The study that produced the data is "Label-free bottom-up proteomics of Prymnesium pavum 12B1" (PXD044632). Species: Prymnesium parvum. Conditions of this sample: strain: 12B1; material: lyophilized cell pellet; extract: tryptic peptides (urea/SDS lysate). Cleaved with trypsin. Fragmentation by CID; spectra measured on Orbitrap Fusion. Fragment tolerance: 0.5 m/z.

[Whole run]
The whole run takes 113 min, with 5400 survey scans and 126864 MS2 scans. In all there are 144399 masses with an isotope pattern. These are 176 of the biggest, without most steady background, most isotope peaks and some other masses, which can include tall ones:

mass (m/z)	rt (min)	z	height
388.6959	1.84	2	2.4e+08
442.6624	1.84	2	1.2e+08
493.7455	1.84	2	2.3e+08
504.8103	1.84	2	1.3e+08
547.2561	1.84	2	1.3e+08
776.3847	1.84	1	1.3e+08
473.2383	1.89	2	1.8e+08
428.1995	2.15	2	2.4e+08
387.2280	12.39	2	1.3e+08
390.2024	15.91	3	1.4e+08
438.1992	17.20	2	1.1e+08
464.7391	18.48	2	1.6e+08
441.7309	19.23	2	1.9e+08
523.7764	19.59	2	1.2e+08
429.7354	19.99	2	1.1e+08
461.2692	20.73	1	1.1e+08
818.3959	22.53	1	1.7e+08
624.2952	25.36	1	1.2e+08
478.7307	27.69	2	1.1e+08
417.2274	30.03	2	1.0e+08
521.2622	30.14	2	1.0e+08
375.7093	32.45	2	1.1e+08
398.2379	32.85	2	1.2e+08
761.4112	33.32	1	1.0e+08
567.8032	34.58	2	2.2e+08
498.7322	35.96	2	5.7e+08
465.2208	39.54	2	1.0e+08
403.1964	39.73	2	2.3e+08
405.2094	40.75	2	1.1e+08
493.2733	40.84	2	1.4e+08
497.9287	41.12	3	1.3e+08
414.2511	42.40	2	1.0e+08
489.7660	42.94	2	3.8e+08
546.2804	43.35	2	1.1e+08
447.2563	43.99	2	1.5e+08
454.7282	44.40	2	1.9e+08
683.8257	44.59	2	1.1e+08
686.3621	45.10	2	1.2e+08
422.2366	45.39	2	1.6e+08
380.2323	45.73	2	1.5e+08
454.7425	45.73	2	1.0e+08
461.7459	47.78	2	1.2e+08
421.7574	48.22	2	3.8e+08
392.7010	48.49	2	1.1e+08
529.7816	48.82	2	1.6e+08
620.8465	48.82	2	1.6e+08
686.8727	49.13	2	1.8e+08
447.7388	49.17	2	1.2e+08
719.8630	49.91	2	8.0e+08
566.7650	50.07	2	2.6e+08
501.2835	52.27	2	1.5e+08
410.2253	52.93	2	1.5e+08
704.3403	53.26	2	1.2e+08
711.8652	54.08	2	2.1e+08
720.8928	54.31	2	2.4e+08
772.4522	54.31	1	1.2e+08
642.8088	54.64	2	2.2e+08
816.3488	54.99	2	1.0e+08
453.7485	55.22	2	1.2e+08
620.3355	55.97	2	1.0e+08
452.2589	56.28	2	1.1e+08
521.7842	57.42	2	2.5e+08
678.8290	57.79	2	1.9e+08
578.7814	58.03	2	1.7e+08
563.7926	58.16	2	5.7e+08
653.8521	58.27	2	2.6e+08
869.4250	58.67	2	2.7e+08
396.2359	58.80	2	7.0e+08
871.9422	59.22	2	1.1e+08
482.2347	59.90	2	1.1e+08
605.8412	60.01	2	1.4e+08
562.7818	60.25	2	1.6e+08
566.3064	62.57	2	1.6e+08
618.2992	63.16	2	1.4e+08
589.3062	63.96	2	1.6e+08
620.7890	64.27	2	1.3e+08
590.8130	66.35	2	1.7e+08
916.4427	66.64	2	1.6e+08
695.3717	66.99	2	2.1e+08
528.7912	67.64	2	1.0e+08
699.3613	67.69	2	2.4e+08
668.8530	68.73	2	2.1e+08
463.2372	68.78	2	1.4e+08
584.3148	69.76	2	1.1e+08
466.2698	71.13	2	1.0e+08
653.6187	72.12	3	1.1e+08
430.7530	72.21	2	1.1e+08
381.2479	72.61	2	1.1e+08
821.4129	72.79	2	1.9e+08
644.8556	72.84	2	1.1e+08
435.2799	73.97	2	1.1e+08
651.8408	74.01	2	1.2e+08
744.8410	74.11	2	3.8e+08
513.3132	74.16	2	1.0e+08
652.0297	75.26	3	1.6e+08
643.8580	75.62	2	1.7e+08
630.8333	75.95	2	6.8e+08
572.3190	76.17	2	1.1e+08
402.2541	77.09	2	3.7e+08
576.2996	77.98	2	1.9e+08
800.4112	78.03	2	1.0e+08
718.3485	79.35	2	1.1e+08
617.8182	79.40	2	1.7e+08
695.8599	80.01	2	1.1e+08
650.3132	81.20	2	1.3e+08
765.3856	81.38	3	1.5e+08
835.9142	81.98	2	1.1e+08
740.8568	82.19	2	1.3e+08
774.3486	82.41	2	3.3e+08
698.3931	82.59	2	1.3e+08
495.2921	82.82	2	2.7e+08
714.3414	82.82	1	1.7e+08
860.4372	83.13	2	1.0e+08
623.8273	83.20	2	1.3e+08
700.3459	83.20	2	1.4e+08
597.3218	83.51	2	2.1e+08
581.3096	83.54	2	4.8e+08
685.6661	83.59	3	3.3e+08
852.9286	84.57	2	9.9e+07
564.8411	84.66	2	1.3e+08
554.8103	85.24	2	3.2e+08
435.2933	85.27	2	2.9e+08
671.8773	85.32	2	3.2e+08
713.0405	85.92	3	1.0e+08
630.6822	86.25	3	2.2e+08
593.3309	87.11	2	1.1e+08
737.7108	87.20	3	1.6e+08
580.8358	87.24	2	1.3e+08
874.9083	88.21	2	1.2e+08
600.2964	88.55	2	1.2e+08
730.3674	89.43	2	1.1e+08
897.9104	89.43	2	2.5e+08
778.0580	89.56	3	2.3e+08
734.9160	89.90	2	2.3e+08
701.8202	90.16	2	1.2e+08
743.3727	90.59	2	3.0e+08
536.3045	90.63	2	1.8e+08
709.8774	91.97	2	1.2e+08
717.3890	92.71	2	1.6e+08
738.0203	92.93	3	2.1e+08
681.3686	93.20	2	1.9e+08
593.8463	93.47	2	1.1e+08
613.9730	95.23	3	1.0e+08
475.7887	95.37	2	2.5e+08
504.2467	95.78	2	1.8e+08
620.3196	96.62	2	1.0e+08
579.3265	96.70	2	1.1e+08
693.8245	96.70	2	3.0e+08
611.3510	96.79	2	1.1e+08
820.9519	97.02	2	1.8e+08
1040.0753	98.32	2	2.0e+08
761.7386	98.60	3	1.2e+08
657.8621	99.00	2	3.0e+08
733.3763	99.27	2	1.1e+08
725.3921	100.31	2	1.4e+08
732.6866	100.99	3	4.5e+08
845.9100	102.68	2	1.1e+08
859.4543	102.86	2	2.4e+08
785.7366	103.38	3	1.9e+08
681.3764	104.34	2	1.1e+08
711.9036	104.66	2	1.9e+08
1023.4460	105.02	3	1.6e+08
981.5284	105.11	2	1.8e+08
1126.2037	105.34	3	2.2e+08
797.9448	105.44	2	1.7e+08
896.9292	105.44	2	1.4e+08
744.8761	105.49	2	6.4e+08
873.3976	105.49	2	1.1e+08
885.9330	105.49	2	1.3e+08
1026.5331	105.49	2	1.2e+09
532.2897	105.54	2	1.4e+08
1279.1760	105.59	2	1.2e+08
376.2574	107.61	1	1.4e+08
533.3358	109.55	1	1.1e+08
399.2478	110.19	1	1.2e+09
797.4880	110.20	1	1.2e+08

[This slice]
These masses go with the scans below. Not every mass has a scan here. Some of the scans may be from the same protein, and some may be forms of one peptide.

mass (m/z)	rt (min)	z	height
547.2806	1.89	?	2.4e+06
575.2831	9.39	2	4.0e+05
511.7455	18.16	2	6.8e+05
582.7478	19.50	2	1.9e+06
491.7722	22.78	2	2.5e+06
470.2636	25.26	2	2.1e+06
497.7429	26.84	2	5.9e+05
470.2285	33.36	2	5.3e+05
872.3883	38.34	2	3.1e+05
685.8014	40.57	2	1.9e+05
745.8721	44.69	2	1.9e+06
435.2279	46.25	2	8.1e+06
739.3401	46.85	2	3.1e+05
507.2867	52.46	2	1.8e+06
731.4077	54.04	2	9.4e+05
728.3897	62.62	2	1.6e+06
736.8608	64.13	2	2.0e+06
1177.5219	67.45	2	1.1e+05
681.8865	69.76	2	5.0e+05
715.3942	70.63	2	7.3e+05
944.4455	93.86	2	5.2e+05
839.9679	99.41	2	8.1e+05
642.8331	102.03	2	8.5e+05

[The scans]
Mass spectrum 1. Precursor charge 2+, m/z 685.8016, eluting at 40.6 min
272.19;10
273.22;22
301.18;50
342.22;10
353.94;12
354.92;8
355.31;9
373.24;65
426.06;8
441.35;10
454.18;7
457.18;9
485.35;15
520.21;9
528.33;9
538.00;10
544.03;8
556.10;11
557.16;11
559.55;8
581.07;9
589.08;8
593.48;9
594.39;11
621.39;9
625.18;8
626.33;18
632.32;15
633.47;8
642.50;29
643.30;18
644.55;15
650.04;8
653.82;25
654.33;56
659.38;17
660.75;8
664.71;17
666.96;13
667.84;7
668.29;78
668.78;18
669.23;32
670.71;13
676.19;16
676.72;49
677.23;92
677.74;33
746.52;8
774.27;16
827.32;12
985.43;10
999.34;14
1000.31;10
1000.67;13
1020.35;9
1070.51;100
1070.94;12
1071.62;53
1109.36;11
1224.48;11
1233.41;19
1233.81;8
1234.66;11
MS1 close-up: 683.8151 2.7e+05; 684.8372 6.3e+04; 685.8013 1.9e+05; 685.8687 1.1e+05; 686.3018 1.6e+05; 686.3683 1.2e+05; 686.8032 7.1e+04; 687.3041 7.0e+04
Assigned peaks:
827.32,y(7)
999.34,y(9)
1070.51,y(10)
1233.41,y(11)
301.18,b(2)
544.03,b(5)
774.27,b(7)
1109.36,b(10)
1224.48,b(11)
625.18,b(6)-H2O
1020.35,b(9)-H2O
273.22,a(2)
676.72,prec-H2O++
1000.31,y(9) isotope
Top candidate: HYAGDVMYTADK
Confidence in the match: almost certain, 99%

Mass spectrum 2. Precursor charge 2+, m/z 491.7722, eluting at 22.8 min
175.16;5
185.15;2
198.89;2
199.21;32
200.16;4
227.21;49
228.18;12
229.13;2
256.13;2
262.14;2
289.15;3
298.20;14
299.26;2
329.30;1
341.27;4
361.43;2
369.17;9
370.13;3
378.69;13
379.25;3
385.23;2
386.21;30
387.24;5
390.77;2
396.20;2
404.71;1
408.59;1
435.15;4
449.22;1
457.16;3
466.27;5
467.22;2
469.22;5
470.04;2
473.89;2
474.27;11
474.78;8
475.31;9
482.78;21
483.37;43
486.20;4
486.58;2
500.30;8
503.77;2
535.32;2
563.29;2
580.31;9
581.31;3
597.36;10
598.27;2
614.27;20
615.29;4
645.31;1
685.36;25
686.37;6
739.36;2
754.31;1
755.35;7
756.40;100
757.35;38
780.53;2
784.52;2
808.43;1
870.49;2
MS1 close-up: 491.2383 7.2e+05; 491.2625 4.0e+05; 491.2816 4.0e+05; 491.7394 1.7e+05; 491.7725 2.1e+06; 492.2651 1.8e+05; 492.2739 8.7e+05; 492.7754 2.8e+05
Assigned peaks:
175.16,y(1)
289.15,y(2)
386.21,y(3)
500.30,y(4)
614.27,y(5)
685.36,y(6)
756.40,y(7)
378.69,y(7)++
227.21,b(2)
298.20,b(3)
597.36,b(6)
739.36,y(7)-NH3
466.27,b(5)-NH3
580.31,b(6)-NH3
199.21,a(2)
341.27,a(4)
369.17,y(3)-NH3 or b(4)
482.78,prec-H2O++
387.24,y(3) isotope
581.31,b(6)-NH3 isotope
598.27,b(6) isotope
615.29,y(5) isotope
686.37,y(6) isotope
757.35,y(7) isotope
Top candidate: LLAANNPNR
Confidence in the match: almost certain, 99%

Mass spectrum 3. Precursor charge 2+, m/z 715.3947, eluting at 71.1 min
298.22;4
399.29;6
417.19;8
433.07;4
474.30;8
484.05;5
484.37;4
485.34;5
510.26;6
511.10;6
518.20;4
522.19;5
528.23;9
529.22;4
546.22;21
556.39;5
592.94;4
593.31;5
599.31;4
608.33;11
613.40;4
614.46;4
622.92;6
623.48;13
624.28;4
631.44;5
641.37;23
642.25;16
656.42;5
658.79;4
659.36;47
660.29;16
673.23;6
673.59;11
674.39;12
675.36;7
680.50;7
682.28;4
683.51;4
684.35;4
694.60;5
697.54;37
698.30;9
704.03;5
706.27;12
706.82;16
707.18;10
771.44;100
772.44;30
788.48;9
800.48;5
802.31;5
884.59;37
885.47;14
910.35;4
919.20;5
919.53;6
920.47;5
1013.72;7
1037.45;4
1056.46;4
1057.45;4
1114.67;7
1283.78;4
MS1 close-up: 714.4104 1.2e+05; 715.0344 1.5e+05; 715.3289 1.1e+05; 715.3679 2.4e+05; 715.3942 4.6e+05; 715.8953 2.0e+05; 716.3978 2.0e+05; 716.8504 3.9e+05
Assigned peaks:
474.30,y(5)
674.39,y(7)
771.44,y(8)
884.59,y(9)
1013.72,y(10)
1114.67,y(11)
608.33,y(12)++
417.19,b(4)
546.22,b(5)
659.36,b(6)
1283.78,b(13)
656.42,y(7)-H2O
298.22,b(3)-H2O
399.29,b(4)-H2O
528.23,b(5)-H2O
641.37,b(6)-H2O
518.20,a(5)
631.44,a(6)
706.27,prec-H2O++
660.29,b(6) isotope
772.44,y(8) isotope
885.47,y(9) isotope
Top candidate: ITTTELPSINAAAK
Confidence in the match: almost certain, 99%

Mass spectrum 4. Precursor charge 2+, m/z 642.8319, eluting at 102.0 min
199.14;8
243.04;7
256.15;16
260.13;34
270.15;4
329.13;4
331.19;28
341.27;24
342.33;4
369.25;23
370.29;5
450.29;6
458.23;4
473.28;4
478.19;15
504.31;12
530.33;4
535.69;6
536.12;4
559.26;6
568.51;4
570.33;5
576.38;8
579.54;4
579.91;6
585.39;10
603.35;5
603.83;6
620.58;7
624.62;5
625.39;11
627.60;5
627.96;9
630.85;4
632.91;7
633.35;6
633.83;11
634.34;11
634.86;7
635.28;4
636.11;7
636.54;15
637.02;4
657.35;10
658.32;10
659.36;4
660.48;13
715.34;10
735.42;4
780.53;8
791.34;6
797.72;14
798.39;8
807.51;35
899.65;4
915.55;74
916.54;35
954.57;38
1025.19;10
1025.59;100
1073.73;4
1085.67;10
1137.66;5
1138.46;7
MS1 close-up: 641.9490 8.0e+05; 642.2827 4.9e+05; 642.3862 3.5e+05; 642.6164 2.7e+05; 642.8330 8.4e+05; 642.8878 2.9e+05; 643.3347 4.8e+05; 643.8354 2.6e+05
Assigned peaks:
559.26,y(5)
660.48,y(6)
807.51,y(7)
954.57,y(8)
1025.59,y(9)
331.19,b(3)
478.19,b(4)
625.39,b(5)
1138.46,b(10)
504.31,y(9)-H2O++
243.04,b(2)-NH3
450.29,a(4)
260.13,y(2) or b(2)
633.83,prec-H2O++
Top candidate: MQAFFTDALIK
Confidence in the match: almost certain, 99%

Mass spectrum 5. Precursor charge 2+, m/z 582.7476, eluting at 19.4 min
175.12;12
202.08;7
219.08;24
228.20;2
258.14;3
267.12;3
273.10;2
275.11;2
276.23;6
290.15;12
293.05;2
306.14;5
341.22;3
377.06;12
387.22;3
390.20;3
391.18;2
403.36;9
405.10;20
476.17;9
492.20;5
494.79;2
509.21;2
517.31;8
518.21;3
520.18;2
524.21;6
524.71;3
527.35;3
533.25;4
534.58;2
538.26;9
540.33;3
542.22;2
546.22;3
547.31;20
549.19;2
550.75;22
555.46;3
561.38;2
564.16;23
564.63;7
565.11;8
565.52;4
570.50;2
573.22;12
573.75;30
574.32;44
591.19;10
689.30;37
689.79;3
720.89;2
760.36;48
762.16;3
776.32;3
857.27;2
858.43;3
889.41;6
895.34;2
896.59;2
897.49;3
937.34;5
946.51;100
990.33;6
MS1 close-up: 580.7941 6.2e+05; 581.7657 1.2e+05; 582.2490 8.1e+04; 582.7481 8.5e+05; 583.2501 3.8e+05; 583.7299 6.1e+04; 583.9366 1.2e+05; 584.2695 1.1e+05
Assigned peaks:
175.12,y(1)
290.15,y(2)
403.36,y(3)
517.31,y(4)
574.32,y(5)
689.30,y(6)
760.36,y(7)
889.41,y(8)
946.51,y(9)
547.31,y(10)++
219.08,b(2)
276.23,b(3)
405.10,b(4)
476.17,b(5)
591.19,b(6)
990.33,b(10)
273.10,y(2)-NH3
538.26,y(10)-H2O++
258.14,b(3)-H2O
387.22,b(4)-H2O
573.22,b(6)-H2O
857.27,b(9)-H2O
377.06,a(4)
573.75,prec-H2O++
518.21,y(4) isotope
Top candidate: AM[Oxidation]GEADGNLDR
Confidence in the match: almost certain, 99%

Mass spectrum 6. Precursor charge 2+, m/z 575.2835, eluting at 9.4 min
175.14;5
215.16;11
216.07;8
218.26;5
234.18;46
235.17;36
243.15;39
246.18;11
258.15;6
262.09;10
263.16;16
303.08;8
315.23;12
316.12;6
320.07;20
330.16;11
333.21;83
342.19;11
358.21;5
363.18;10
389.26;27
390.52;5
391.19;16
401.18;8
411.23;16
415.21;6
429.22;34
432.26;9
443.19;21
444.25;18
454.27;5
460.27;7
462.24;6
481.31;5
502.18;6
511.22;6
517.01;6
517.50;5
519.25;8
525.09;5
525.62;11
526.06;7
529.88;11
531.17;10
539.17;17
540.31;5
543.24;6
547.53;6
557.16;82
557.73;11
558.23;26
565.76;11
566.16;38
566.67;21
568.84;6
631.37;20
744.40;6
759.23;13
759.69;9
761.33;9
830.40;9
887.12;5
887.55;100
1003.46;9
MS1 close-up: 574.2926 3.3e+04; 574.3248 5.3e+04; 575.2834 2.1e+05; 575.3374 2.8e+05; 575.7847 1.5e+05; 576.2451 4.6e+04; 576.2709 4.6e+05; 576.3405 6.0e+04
Assigned peaks:
389.26,y(3)
631.37,y(5)
830.40,y(7)
887.55,y(8)
263.16,b(2)
320.07,b(3)
391.19,b(4)
519.25,b(5)
761.33,b(7)
1003.46,b(9)
258.15,y(2)-NH3
502.18,b(5)-NH3
744.40,b(7)-NH3
363.18,a(4)
566.16,prec-H2O++
Top candidate: VYGAQNQNQK
Confidence in the match: almost certain, 99%

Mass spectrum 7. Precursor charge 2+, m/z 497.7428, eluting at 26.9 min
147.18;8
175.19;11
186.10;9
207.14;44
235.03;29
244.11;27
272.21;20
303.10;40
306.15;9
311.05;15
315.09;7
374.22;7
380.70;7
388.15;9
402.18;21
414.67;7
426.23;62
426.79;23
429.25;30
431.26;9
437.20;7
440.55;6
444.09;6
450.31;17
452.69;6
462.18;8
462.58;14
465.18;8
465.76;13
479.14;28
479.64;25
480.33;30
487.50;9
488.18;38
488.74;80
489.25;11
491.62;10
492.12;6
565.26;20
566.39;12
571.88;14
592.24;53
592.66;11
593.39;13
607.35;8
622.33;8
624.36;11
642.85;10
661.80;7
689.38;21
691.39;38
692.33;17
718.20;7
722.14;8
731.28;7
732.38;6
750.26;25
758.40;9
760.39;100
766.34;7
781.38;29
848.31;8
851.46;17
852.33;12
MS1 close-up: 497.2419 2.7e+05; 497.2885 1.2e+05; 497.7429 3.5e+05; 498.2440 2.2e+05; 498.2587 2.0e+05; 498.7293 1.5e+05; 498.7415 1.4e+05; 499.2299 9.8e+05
Assigned peaks:
147.18,y(1)
244.11,y(2)
315.09,y(3)
429.25,y(5)
592.24,y(6)
691.39,y(7)
851.46,y(8)
426.23,y(8)++
303.10,b(3)
402.18,b(4)
565.26,b(5)
622.33,b(6)
750.26,b(8)
374.22,a(4)
488.18,prec-H2O++
692.33,y(7) isotope
Top candidate: AAC[Carbamidomethyl]VYGGAPK as its M+1 isotope
Confidence in the match: highly likely, 90%

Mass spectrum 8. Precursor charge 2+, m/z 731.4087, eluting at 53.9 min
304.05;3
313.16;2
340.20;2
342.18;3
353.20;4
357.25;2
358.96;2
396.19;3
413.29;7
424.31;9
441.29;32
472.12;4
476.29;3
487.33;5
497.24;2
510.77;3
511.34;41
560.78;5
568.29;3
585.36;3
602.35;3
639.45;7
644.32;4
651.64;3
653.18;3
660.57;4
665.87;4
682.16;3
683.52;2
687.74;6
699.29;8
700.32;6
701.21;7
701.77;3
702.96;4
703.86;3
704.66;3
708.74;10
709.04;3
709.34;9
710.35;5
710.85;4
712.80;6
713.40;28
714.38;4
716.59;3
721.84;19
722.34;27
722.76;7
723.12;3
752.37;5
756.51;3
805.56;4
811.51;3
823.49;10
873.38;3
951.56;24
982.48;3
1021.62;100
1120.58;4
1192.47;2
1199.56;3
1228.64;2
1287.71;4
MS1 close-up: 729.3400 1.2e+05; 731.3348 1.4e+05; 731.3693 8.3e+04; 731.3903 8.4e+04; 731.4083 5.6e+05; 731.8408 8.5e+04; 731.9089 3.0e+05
Assigned peaks:
511.34,y(5)
639.45,y(6)
811.51,y(8)
1021.62,y(10)
342.18,b(4)
441.29,b(5)
752.37,b(8)
823.49,b(9)
951.56,b(10)
1287.71,b(14)
424.31,b(5)-NH3
805.56,b(9)-H2O
413.29,a(5)
722.34,prec-H2O++
Top candidate: AAAQVPLTAQPPAAR
Confidence in the match: almost certain, 99%

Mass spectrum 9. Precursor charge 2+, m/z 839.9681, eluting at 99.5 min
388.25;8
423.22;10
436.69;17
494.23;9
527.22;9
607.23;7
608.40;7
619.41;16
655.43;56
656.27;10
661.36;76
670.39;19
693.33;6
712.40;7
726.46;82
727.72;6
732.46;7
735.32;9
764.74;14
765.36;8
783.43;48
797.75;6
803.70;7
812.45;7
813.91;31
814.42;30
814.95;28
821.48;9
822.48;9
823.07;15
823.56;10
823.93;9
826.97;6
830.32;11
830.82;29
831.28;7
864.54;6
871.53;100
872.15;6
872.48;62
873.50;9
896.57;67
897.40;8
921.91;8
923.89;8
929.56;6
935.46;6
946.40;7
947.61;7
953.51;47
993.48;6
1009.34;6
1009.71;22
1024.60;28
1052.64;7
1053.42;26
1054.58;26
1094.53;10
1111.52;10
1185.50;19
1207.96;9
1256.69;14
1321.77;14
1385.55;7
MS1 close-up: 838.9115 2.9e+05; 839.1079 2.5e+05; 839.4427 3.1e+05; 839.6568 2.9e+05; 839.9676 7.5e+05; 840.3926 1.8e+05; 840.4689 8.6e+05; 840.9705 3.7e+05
Assigned peaks:
655.43,y(7)
726.46,y(8)
896.57,y(10)
1009.71,y(11)
1321.77,y(15)
661.36,y(15)++
670.39,b(7)
783.43,b(8)
953.51,b(10)
1024.60,b(11)
765.36,b(8)-H2O
935.46,b(10)-H2O
812.45,a(9)
822.48,y(9)-NH3 or b(9)-H2O
830.82,prec-H2O++
656.27,y(7) isotope
897.40,y(10) isotope
Top candidate: DLEPSGALGIAPALGVAK
Confidence in the match: highly likely, 90%

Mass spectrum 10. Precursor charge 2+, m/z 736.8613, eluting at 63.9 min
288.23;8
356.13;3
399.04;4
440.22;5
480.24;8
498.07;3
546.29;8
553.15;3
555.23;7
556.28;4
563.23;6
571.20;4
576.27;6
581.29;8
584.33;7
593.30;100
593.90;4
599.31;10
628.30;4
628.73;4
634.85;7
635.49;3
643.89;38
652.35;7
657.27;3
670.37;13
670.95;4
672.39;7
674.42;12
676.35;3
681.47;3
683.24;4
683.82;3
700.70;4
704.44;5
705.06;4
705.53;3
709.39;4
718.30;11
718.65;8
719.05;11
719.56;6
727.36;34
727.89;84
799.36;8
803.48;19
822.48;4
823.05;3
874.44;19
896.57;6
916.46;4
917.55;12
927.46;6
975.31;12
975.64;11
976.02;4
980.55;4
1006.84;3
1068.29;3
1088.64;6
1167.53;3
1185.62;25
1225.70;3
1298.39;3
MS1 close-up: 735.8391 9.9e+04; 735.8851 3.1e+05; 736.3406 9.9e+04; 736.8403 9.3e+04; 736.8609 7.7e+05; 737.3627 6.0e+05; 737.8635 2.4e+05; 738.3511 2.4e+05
Assigned peaks:
546.29,y(4)
674.42,y(5)
803.48,y(6)
874.44,y(7)
975.31,y(8)
1088.64,y(9)
1185.62,y(10)
593.30,y(10)++
643.89,y(11)++
599.31,b(6)
670.37,b(7)
799.36,b(8)
927.46,b(9)
657.27,y(5)-NH3
480.24,b(5)-H2O
581.29,b(6)-H2O
652.35,b(7)-H2O
727.89,prec-H2O++
Top candidate: GETPLTAEQEELR
Confidence in the match: almost certain, 99%

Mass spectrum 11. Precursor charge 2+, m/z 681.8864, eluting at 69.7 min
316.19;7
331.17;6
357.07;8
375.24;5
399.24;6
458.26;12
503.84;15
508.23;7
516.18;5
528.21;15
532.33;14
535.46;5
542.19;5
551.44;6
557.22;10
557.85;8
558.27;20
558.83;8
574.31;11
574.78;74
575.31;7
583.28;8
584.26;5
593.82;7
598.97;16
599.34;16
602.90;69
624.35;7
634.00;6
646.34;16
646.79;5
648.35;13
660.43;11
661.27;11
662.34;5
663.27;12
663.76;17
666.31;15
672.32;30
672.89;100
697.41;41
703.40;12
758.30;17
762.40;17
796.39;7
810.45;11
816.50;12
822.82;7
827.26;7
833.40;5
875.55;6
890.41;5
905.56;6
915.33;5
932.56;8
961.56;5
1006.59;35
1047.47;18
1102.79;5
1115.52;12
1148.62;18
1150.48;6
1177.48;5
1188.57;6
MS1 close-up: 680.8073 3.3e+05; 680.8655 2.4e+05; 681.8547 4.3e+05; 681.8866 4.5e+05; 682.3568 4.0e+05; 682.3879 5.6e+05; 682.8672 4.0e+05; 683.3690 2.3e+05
Assigned peaks:
458.26,y(4)
697.41,y(7)
810.45,y(8)
1006.59,y(10)
503.84,y(10)++
602.90,y(12)++
357.07,b(4)
666.31,b(7)
905.56,b(10)
1188.57,b(13)
583.28,y(6)-NH3
535.46,b(6)-H2O
648.35,b(7)-H2O
816.50,b(9)-H2O
672.89,prec-H2O++
Top candidate: SAPTPVLPAAPSVR
Confidence in the match: highly likely, 90%

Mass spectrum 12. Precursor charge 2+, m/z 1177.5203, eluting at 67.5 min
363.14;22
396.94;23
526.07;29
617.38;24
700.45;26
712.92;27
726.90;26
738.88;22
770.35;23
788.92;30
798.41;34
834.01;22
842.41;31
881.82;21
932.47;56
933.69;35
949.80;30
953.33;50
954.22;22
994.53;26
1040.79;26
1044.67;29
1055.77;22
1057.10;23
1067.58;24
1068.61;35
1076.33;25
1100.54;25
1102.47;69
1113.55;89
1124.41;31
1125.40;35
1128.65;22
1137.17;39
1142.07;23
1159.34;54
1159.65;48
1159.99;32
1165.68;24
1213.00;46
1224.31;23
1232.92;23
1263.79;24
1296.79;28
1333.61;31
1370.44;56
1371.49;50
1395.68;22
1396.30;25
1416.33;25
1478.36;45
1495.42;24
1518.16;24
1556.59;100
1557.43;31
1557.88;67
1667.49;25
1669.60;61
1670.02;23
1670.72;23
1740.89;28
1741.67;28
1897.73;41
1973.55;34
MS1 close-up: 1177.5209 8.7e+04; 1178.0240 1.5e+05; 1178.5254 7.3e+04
Assigned peaks:
363.14,y(3)
1370.44,y(13)
1556.59,y(15)
1669.60,y(16)
1897.73,y(18)
949.80,y(18)++
798.41,b(7)
770.35,a(7)
1371.49,y(13) isotope
1557.43,y(15) isotope
Top candidate: LVEDVELGESDQTDSTSDATSR
Confidence in the match: highly likely, 90%

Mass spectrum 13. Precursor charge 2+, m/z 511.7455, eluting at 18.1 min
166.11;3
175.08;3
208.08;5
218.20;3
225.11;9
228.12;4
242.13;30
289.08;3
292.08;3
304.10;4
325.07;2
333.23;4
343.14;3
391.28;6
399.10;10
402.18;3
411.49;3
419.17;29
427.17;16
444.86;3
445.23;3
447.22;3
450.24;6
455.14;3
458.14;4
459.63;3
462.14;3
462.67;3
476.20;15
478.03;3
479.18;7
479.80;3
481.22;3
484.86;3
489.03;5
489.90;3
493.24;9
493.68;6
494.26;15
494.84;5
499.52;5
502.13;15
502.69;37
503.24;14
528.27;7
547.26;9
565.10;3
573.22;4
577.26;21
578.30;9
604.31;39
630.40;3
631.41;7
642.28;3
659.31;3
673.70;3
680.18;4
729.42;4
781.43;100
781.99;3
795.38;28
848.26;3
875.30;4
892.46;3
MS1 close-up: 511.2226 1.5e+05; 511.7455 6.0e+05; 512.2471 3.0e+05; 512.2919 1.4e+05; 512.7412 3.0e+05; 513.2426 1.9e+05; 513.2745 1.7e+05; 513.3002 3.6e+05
Assigned peaks:
175.08,y(1)
450.24,y(4)
795.38,y(7)
343.14,b(3)
458.14,b(4)
573.22,b(5)
630.40,b(6)
848.26,b(8)
547.26,y(5)-H2O
502.69,prec-H2O++
Top candidate: VKDDDGFAR
Confidence in the match: almost certain, 99%

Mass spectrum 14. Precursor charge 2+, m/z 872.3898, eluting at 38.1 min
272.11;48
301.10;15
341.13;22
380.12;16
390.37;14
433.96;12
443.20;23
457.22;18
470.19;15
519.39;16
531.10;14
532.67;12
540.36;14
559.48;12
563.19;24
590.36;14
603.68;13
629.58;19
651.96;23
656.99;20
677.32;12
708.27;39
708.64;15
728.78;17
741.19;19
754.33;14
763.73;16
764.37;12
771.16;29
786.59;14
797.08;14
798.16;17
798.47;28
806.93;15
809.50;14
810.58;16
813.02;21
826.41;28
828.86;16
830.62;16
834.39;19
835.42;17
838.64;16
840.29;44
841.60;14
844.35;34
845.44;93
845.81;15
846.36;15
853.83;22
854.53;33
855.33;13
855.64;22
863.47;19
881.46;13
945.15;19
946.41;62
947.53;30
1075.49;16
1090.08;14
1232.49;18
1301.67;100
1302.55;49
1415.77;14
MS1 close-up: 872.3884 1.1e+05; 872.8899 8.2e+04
Assigned peaks:
390.37,y(3)
519.39,y(4)
590.36,y(5)
677.32,y(6)
845.44,y(8)
946.41,y(9)
1075.49,y(10)
1301.67,y(12)
1415.77,y(13)
708.27,y(13)++
844.35,y(16)++
443.20,b(5)
540.36,b(6)
798.47,b(8)
881.46,b(9)-H2O
301.10,a(4)
863.47,prec-H2O++
947.53,y(9) isotope
1302.55,y(12) isotope
Top candidate: GGDVNPEETPASAEQSR
Confidence in the match: almost certain, 99%

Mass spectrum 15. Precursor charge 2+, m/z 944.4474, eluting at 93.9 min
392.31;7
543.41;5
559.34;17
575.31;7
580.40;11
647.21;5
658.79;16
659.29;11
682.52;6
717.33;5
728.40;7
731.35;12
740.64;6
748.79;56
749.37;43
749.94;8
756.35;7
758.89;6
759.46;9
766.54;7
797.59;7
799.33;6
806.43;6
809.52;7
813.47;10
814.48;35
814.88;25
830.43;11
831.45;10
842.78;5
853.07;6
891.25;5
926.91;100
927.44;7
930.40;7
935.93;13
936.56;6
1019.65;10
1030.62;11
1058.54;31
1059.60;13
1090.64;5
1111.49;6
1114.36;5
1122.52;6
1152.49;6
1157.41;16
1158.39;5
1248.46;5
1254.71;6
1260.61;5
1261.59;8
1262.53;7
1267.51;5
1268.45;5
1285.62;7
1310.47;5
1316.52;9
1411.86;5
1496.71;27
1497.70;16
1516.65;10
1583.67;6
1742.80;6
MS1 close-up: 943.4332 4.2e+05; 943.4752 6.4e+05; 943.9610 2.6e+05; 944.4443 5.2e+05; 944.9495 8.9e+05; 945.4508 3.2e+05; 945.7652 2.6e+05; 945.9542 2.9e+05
Assigned peaks:
580.40,y(5)
766.54,y(7)
1058.54,y(9)
1157.41,y(10)
1285.62,y(12)
1496.71,y(14)
748.79,y(14)++
814.48,y(15)++
392.31,b(3)
731.35,b(7)
830.43,b(8)
1122.52,b(10)
1583.67,b(14)
1267.51,y(12)-H2O
813.47,b(8)-NH3
575.31,a(5)
1059.60,y(9) isotope
1158.39,y(10) isotope
1268.45,y(12)-H2O isotope
1497.70,y(14) isotope
Top candidate: FIMPNGAVYEGEFQTGK
Confidence in the match: almost certain, 99%

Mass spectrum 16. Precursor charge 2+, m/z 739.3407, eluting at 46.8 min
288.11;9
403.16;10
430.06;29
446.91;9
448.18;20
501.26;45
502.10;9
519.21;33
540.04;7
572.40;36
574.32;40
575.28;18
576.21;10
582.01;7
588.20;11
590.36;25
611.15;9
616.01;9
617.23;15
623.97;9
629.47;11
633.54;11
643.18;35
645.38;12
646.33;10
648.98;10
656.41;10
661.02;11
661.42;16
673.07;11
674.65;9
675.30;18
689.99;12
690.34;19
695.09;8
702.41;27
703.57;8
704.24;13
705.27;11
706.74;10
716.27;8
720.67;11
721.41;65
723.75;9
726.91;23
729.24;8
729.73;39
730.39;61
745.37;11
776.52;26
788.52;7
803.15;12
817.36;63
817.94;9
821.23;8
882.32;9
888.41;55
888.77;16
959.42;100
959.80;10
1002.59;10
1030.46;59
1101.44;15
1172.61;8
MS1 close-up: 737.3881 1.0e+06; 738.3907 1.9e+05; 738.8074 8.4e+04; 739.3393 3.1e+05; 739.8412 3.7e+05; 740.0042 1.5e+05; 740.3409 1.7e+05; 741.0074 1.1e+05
Assigned peaks:
702.41,y(6)
817.36,y(7)
888.41,y(8)
959.42,y(9)
1030.46,y(10)
1101.44,y(11)
1172.61,y(12)
448.18,b(5)
519.21,b(6)
590.36,b(7)
661.42,b(8)
776.52,b(9)
1002.59,b(11)
588.20,y(5)-NH3
288.11,b(3)-H2O
501.26,b(6)-H2O
730.39,prec-H2O++
502.10,b(6)-H2O isotope
703.57,y(6) isotope
Top candidate: FGTAAAAADPEEEAK
Confidence in the match: almost certain, 99%

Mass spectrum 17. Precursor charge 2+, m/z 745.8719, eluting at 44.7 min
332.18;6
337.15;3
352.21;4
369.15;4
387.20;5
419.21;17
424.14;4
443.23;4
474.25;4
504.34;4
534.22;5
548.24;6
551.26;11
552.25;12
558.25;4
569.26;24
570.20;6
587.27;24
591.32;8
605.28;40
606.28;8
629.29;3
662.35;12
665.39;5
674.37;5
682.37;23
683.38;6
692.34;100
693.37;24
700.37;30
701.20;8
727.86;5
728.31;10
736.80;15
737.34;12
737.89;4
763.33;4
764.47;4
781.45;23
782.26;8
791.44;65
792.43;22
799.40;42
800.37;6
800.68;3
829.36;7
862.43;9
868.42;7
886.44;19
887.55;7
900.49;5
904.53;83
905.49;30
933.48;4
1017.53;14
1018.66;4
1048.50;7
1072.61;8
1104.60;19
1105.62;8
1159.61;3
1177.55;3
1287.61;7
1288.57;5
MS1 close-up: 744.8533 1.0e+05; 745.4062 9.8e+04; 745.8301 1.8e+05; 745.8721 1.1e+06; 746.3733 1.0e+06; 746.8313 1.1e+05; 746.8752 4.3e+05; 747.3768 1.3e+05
Assigned peaks:
332.18,y(4)
419.21,y(5)
548.24,y(6)
605.28,y(7)
692.34,y(8)
791.44,y(9)
904.53,y(10)
1017.53,y(11)
1104.60,y(12)
387.20,b(5)
474.25,b(6)
587.27,b(7)
700.37,b(8)
799.40,b(9)
886.44,b(10)
1072.61,b(12)
1159.61,b(13)
1287.61,b(15)
674.37,y(8)-H2O
369.15,b(5)-H2O
569.26,b(7)-H2O
682.37,b(8)-H2O
781.45,b(9)-H2O
868.42,b(10)-H2O
736.80,prec-H2O++
606.28,y(7) isotope
693.37,y(8) isotope
701.20,b(8) isotope
782.26,b(9)-H2O isotope
792.43,y(9) isotope
800.37,b(9) isotope
887.55,b(10) isotope
905.49,y(10) isotope
1018.66,y(11) isotope
1105.62,y(12) isotope
1288.57,b(15) isotope
Top candidate: GGGSQSILVSGESGAGK
Confidence in the match: almost certain, 99%

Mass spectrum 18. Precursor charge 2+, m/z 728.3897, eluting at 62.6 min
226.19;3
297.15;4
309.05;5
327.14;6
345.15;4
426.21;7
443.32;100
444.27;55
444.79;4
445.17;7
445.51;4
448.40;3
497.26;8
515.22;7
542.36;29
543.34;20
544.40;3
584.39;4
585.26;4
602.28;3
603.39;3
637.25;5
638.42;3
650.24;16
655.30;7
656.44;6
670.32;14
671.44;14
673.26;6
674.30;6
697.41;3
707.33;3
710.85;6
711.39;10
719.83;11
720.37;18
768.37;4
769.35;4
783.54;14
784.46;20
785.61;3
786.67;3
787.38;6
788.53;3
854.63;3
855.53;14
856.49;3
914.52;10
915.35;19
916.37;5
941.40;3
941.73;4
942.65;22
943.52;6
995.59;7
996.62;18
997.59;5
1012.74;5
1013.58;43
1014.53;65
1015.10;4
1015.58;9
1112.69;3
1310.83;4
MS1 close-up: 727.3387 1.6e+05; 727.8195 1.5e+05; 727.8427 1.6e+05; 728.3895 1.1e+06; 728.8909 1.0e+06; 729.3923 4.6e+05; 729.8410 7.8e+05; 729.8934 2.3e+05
Assigned peaks:
443.32,y(4)
542.36,y(5)
670.32,y(6)
783.54,y(7)
854.63,y(8)
941.73,y(9)
1012.74,y(10)
345.15,b(3)
515.22,b(5)
602.28,b(6)
673.26,b(7)
914.52,b(9)
1013.58,b(10)
327.14,b(3)-H2O
497.26,b(5)-H2O
584.39,b(6)-H2O
585.26,b(6)-NH3
655.30,b(7)-H2O
768.37,b(8)-H2O
996.62,b(10)-NH3
720.37,prec-NH3++
997.59,b(10)-NH3 isotope
Top candidate: ESQVASALQVPQAK
Confidence in the match: almost certain, 99%

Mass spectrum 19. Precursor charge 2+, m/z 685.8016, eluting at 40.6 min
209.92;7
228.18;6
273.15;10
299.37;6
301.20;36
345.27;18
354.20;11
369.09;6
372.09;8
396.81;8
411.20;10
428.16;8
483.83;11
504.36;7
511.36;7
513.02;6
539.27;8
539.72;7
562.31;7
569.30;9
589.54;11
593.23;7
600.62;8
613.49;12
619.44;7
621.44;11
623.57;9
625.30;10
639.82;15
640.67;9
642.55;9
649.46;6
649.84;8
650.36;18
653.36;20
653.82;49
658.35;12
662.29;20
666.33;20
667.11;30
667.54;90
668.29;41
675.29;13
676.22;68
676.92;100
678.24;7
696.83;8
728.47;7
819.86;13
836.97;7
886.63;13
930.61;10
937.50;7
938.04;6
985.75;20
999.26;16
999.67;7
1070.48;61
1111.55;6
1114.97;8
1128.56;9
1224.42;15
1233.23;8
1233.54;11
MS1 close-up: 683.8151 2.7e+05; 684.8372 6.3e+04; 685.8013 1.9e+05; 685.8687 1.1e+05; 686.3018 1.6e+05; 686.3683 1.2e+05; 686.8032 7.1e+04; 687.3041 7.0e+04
The same precursor as scan 1 and at about the same time. The peaks in common include that scan's b(2), b(11), y(9), y(10) and y(11).
Assigned peaks:
728.47,y(6)
999.26,y(9)
1070.48,y(10)
1233.54,y(11)
301.20,b(2)
372.09,b(3)
937.50,b(8)
1224.42,b(11)
354.20,b(3)-H2O
411.20,b(4)-H2O
625.30,b(6)-H2O
273.15,a(2)
676.92,prec-H2O++
Top candidate: HYAGDVMYTADK
Confidence in the match: almost certain, 99%

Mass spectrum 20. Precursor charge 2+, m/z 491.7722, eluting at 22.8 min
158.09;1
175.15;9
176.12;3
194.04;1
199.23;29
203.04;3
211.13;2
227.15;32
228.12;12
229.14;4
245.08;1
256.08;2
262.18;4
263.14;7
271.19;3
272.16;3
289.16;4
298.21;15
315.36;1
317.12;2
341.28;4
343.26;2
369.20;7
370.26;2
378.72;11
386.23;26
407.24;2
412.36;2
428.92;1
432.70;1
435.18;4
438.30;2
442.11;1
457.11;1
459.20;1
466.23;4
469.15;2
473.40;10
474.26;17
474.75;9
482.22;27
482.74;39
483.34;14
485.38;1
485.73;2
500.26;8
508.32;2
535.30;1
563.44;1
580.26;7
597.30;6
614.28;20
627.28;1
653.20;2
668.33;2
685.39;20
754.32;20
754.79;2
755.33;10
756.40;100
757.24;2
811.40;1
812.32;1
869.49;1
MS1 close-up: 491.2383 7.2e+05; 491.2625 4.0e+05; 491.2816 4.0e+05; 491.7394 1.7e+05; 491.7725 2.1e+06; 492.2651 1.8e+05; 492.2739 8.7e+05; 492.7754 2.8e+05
The same precursor as scan 2 and at about the same time. Recurring here: that scan's y(1), y(2), y(3), y(4), y(5), y(6), y(7) and y(7)++.
Assigned peaks:
175.15,y(1)
289.16,y(2)
386.23,y(3)
500.26,y(4)
614.28,y(5)
685.39,y(6)
756.40,y(7)
378.72,y(7)++
435.18,y(8)++
227.15,b(2)
298.21,b(3)
271.19,y(2)-H2O
466.23,b(5)-NH3
580.26,b(6)-NH3
199.23,a(2)
341.28,a(4)
482.74,prec-H2O++
757.24,y(7) isotope
Top candidate: LLAANNPNR
Confidence in the match: almost certain, 99%

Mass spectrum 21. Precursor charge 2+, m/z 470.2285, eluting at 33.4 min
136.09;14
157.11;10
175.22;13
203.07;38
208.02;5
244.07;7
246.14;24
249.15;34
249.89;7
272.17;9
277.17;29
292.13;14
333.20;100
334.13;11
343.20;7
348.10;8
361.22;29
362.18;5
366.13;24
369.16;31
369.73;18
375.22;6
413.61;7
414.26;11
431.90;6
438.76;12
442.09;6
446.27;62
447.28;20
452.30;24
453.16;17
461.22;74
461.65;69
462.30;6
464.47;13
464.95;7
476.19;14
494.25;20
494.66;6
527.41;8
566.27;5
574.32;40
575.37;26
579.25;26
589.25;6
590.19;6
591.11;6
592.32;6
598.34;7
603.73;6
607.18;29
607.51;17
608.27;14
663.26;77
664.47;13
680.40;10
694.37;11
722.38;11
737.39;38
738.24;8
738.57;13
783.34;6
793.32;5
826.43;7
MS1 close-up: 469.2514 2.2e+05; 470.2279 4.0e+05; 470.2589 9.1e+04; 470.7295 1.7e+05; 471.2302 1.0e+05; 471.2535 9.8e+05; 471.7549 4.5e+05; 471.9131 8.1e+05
Assigned peaks:
175.22,y(1)
246.14,y(2)
333.20,y(3)
446.27,y(4)
574.32,y(5)
737.39,y(6)
369.16,y(6)++
203.07,b(2)
366.13,b(3)
494.25,b(4)
607.18,b(5)
694.37,b(6)
157.11,y(1)-H2O
348.10,b(3)-H2O
476.19,b(4)-H2O
589.25,b(5)-H2O
590.19,b(5)-NH3
579.25,a(5)
461.22,prec-H2O++
136.09,imm Y
447.28,y(4) isotope
738.24,y(6) isotope
Top candidate: SDYQLSAR
Confidence in the match: almost certain, 99%

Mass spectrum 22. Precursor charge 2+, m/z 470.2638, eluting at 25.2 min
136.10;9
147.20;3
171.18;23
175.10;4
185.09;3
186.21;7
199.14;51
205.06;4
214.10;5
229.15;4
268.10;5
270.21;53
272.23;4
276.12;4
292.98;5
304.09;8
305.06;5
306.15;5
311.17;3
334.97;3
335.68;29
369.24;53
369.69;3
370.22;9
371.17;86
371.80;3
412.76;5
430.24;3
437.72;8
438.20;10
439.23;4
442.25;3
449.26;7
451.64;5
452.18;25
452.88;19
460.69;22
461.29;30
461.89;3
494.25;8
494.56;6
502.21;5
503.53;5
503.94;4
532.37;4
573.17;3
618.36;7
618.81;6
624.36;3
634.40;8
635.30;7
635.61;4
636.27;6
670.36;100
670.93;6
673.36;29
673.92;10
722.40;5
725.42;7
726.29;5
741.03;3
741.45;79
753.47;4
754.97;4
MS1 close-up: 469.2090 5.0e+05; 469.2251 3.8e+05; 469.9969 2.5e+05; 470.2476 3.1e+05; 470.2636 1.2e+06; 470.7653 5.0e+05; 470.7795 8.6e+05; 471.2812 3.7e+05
Assigned peaks:
175.10,y(1)
304.09,y(2)
502.21,y(4)
670.36,y(6)
335.68,y(6)++
741.45,y(7)
371.17,y(7)++
199.14,b(2)
270.21,b(3)
438.20,b(5)
618.36,b(7)-H2O
171.18,a(2)
461.29,prec-H2O++
Top candidate: VVAPAPTER
Confidence in the match: almost certain, 99%

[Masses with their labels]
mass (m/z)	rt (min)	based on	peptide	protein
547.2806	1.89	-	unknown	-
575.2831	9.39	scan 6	VYGAQNQNQK	CCR4-NOT transcription complex subunit 3 (A0AB34K8F4)
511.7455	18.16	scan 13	VKDDDGFAR	C2 domain-containing protein (A0AB34J307)
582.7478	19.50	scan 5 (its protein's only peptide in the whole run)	AM[Oxidation]GEADGNLDR	40S ribosomal protein S21 (A0AB34IQY2) (rests on one peptide)
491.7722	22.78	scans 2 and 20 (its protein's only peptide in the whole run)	LLAANNPNR	Splicing factor 3B subunit 4 (A0AB34IN48) (rests on one peptide)
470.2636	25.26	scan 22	VVAPAPTER	Myosin motor domain-containing protein (A0AB34IPD0)
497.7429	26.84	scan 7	AAC[Carbamidomethyl]VYGGAPK as its M+1 isotope	-
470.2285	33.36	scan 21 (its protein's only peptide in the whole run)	SDYQLSAR	Nudix hydrolase domain-containing protein (A0AB34JKK6) (rests on one peptide)
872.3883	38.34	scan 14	GGDVNPEETPASAEQSR	C2 domain-containing protein (A0AB34J307)
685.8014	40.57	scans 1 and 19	HYAGDVMYTADK	Myosin motor domain-containing protein (A0AB34IPD0)
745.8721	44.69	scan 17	GGGSQSILVSGESGAGK	Myosin motor domain-containing protein (A0AB34IPD0)
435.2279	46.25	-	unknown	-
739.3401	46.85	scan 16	FGTAAAAADPEEEAK	SAP domain-containing protein (A0AB34J8Q9)
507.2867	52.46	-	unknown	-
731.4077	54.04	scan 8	AAAQVPLTAQPPAAR	CCR4-NOT transcription complex subunit 3 (A0AB34K8F4)
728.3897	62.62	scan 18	ESQVASALQVPQAK	Myosin motor domain-containing protein (A0AB34IPD0)
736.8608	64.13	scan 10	GETPLTAEQEELR	SAP domain-containing protein (A0AB34J8Q9)
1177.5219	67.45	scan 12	LVEDVELGESDQTDSTSDATSR	C2 domain-containing protein (A0AB34J307)
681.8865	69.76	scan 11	SAPTPVLPAAPSVR	CCR4-NOT transcription complex subunit 3 (A0AB34K8F4)
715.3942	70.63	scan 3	ITTTELPSINAAAK	CCR4-NOT transcription complex subunit 3 (A0AB34K8F4)
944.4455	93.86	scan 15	FIMPNGAVYEGEFQTGK	Myosin motor domain-containing protein (A0AB34IPD0)
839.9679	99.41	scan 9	DLEPSGALGIAPALGVAK	CCR4-NOT transcription complex subunit 3 (A0AB34K8F4)
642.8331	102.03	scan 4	MQAFFTDALIK	Myosin motor domain-containing protein (A0AB34IPD0)

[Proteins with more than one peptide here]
- Scans 1, 4, 15, 17, 18, 19 and 22: 6 peptides of Myosin motor domain-containing protein (AB1Y20_010655, A0AB34IPD0). These scans cover residues 155-171, 249-257, 357-370, 465-475, 572-583 and 998-1014 of its 1067 residues.
- Scans 3, 6, 8, 9 and 11: 5 peptides of CCR4-NOT transcription complex subunit 3 (AB1Y20_000584, A0AB34K8F4). These scans cover residues 32-41, 298-311, 334-347, 350-364 and 400-417 of its 715 residues.
- Scans 10 and 16: 2 peptides of SAP domain-containing protein (AB1Y20_002707, A0AB34J8Q9). These scans cover residues 154-166 and 173-187 of its 205 residues.
- Scans 12, 13 and 14: 3 peptides of C2 domain-containing protein (AB1Y20_005025, A0AB34J307). These scans cover residues 113-129, 632-640 and 1577-1598 of its 1873 residues.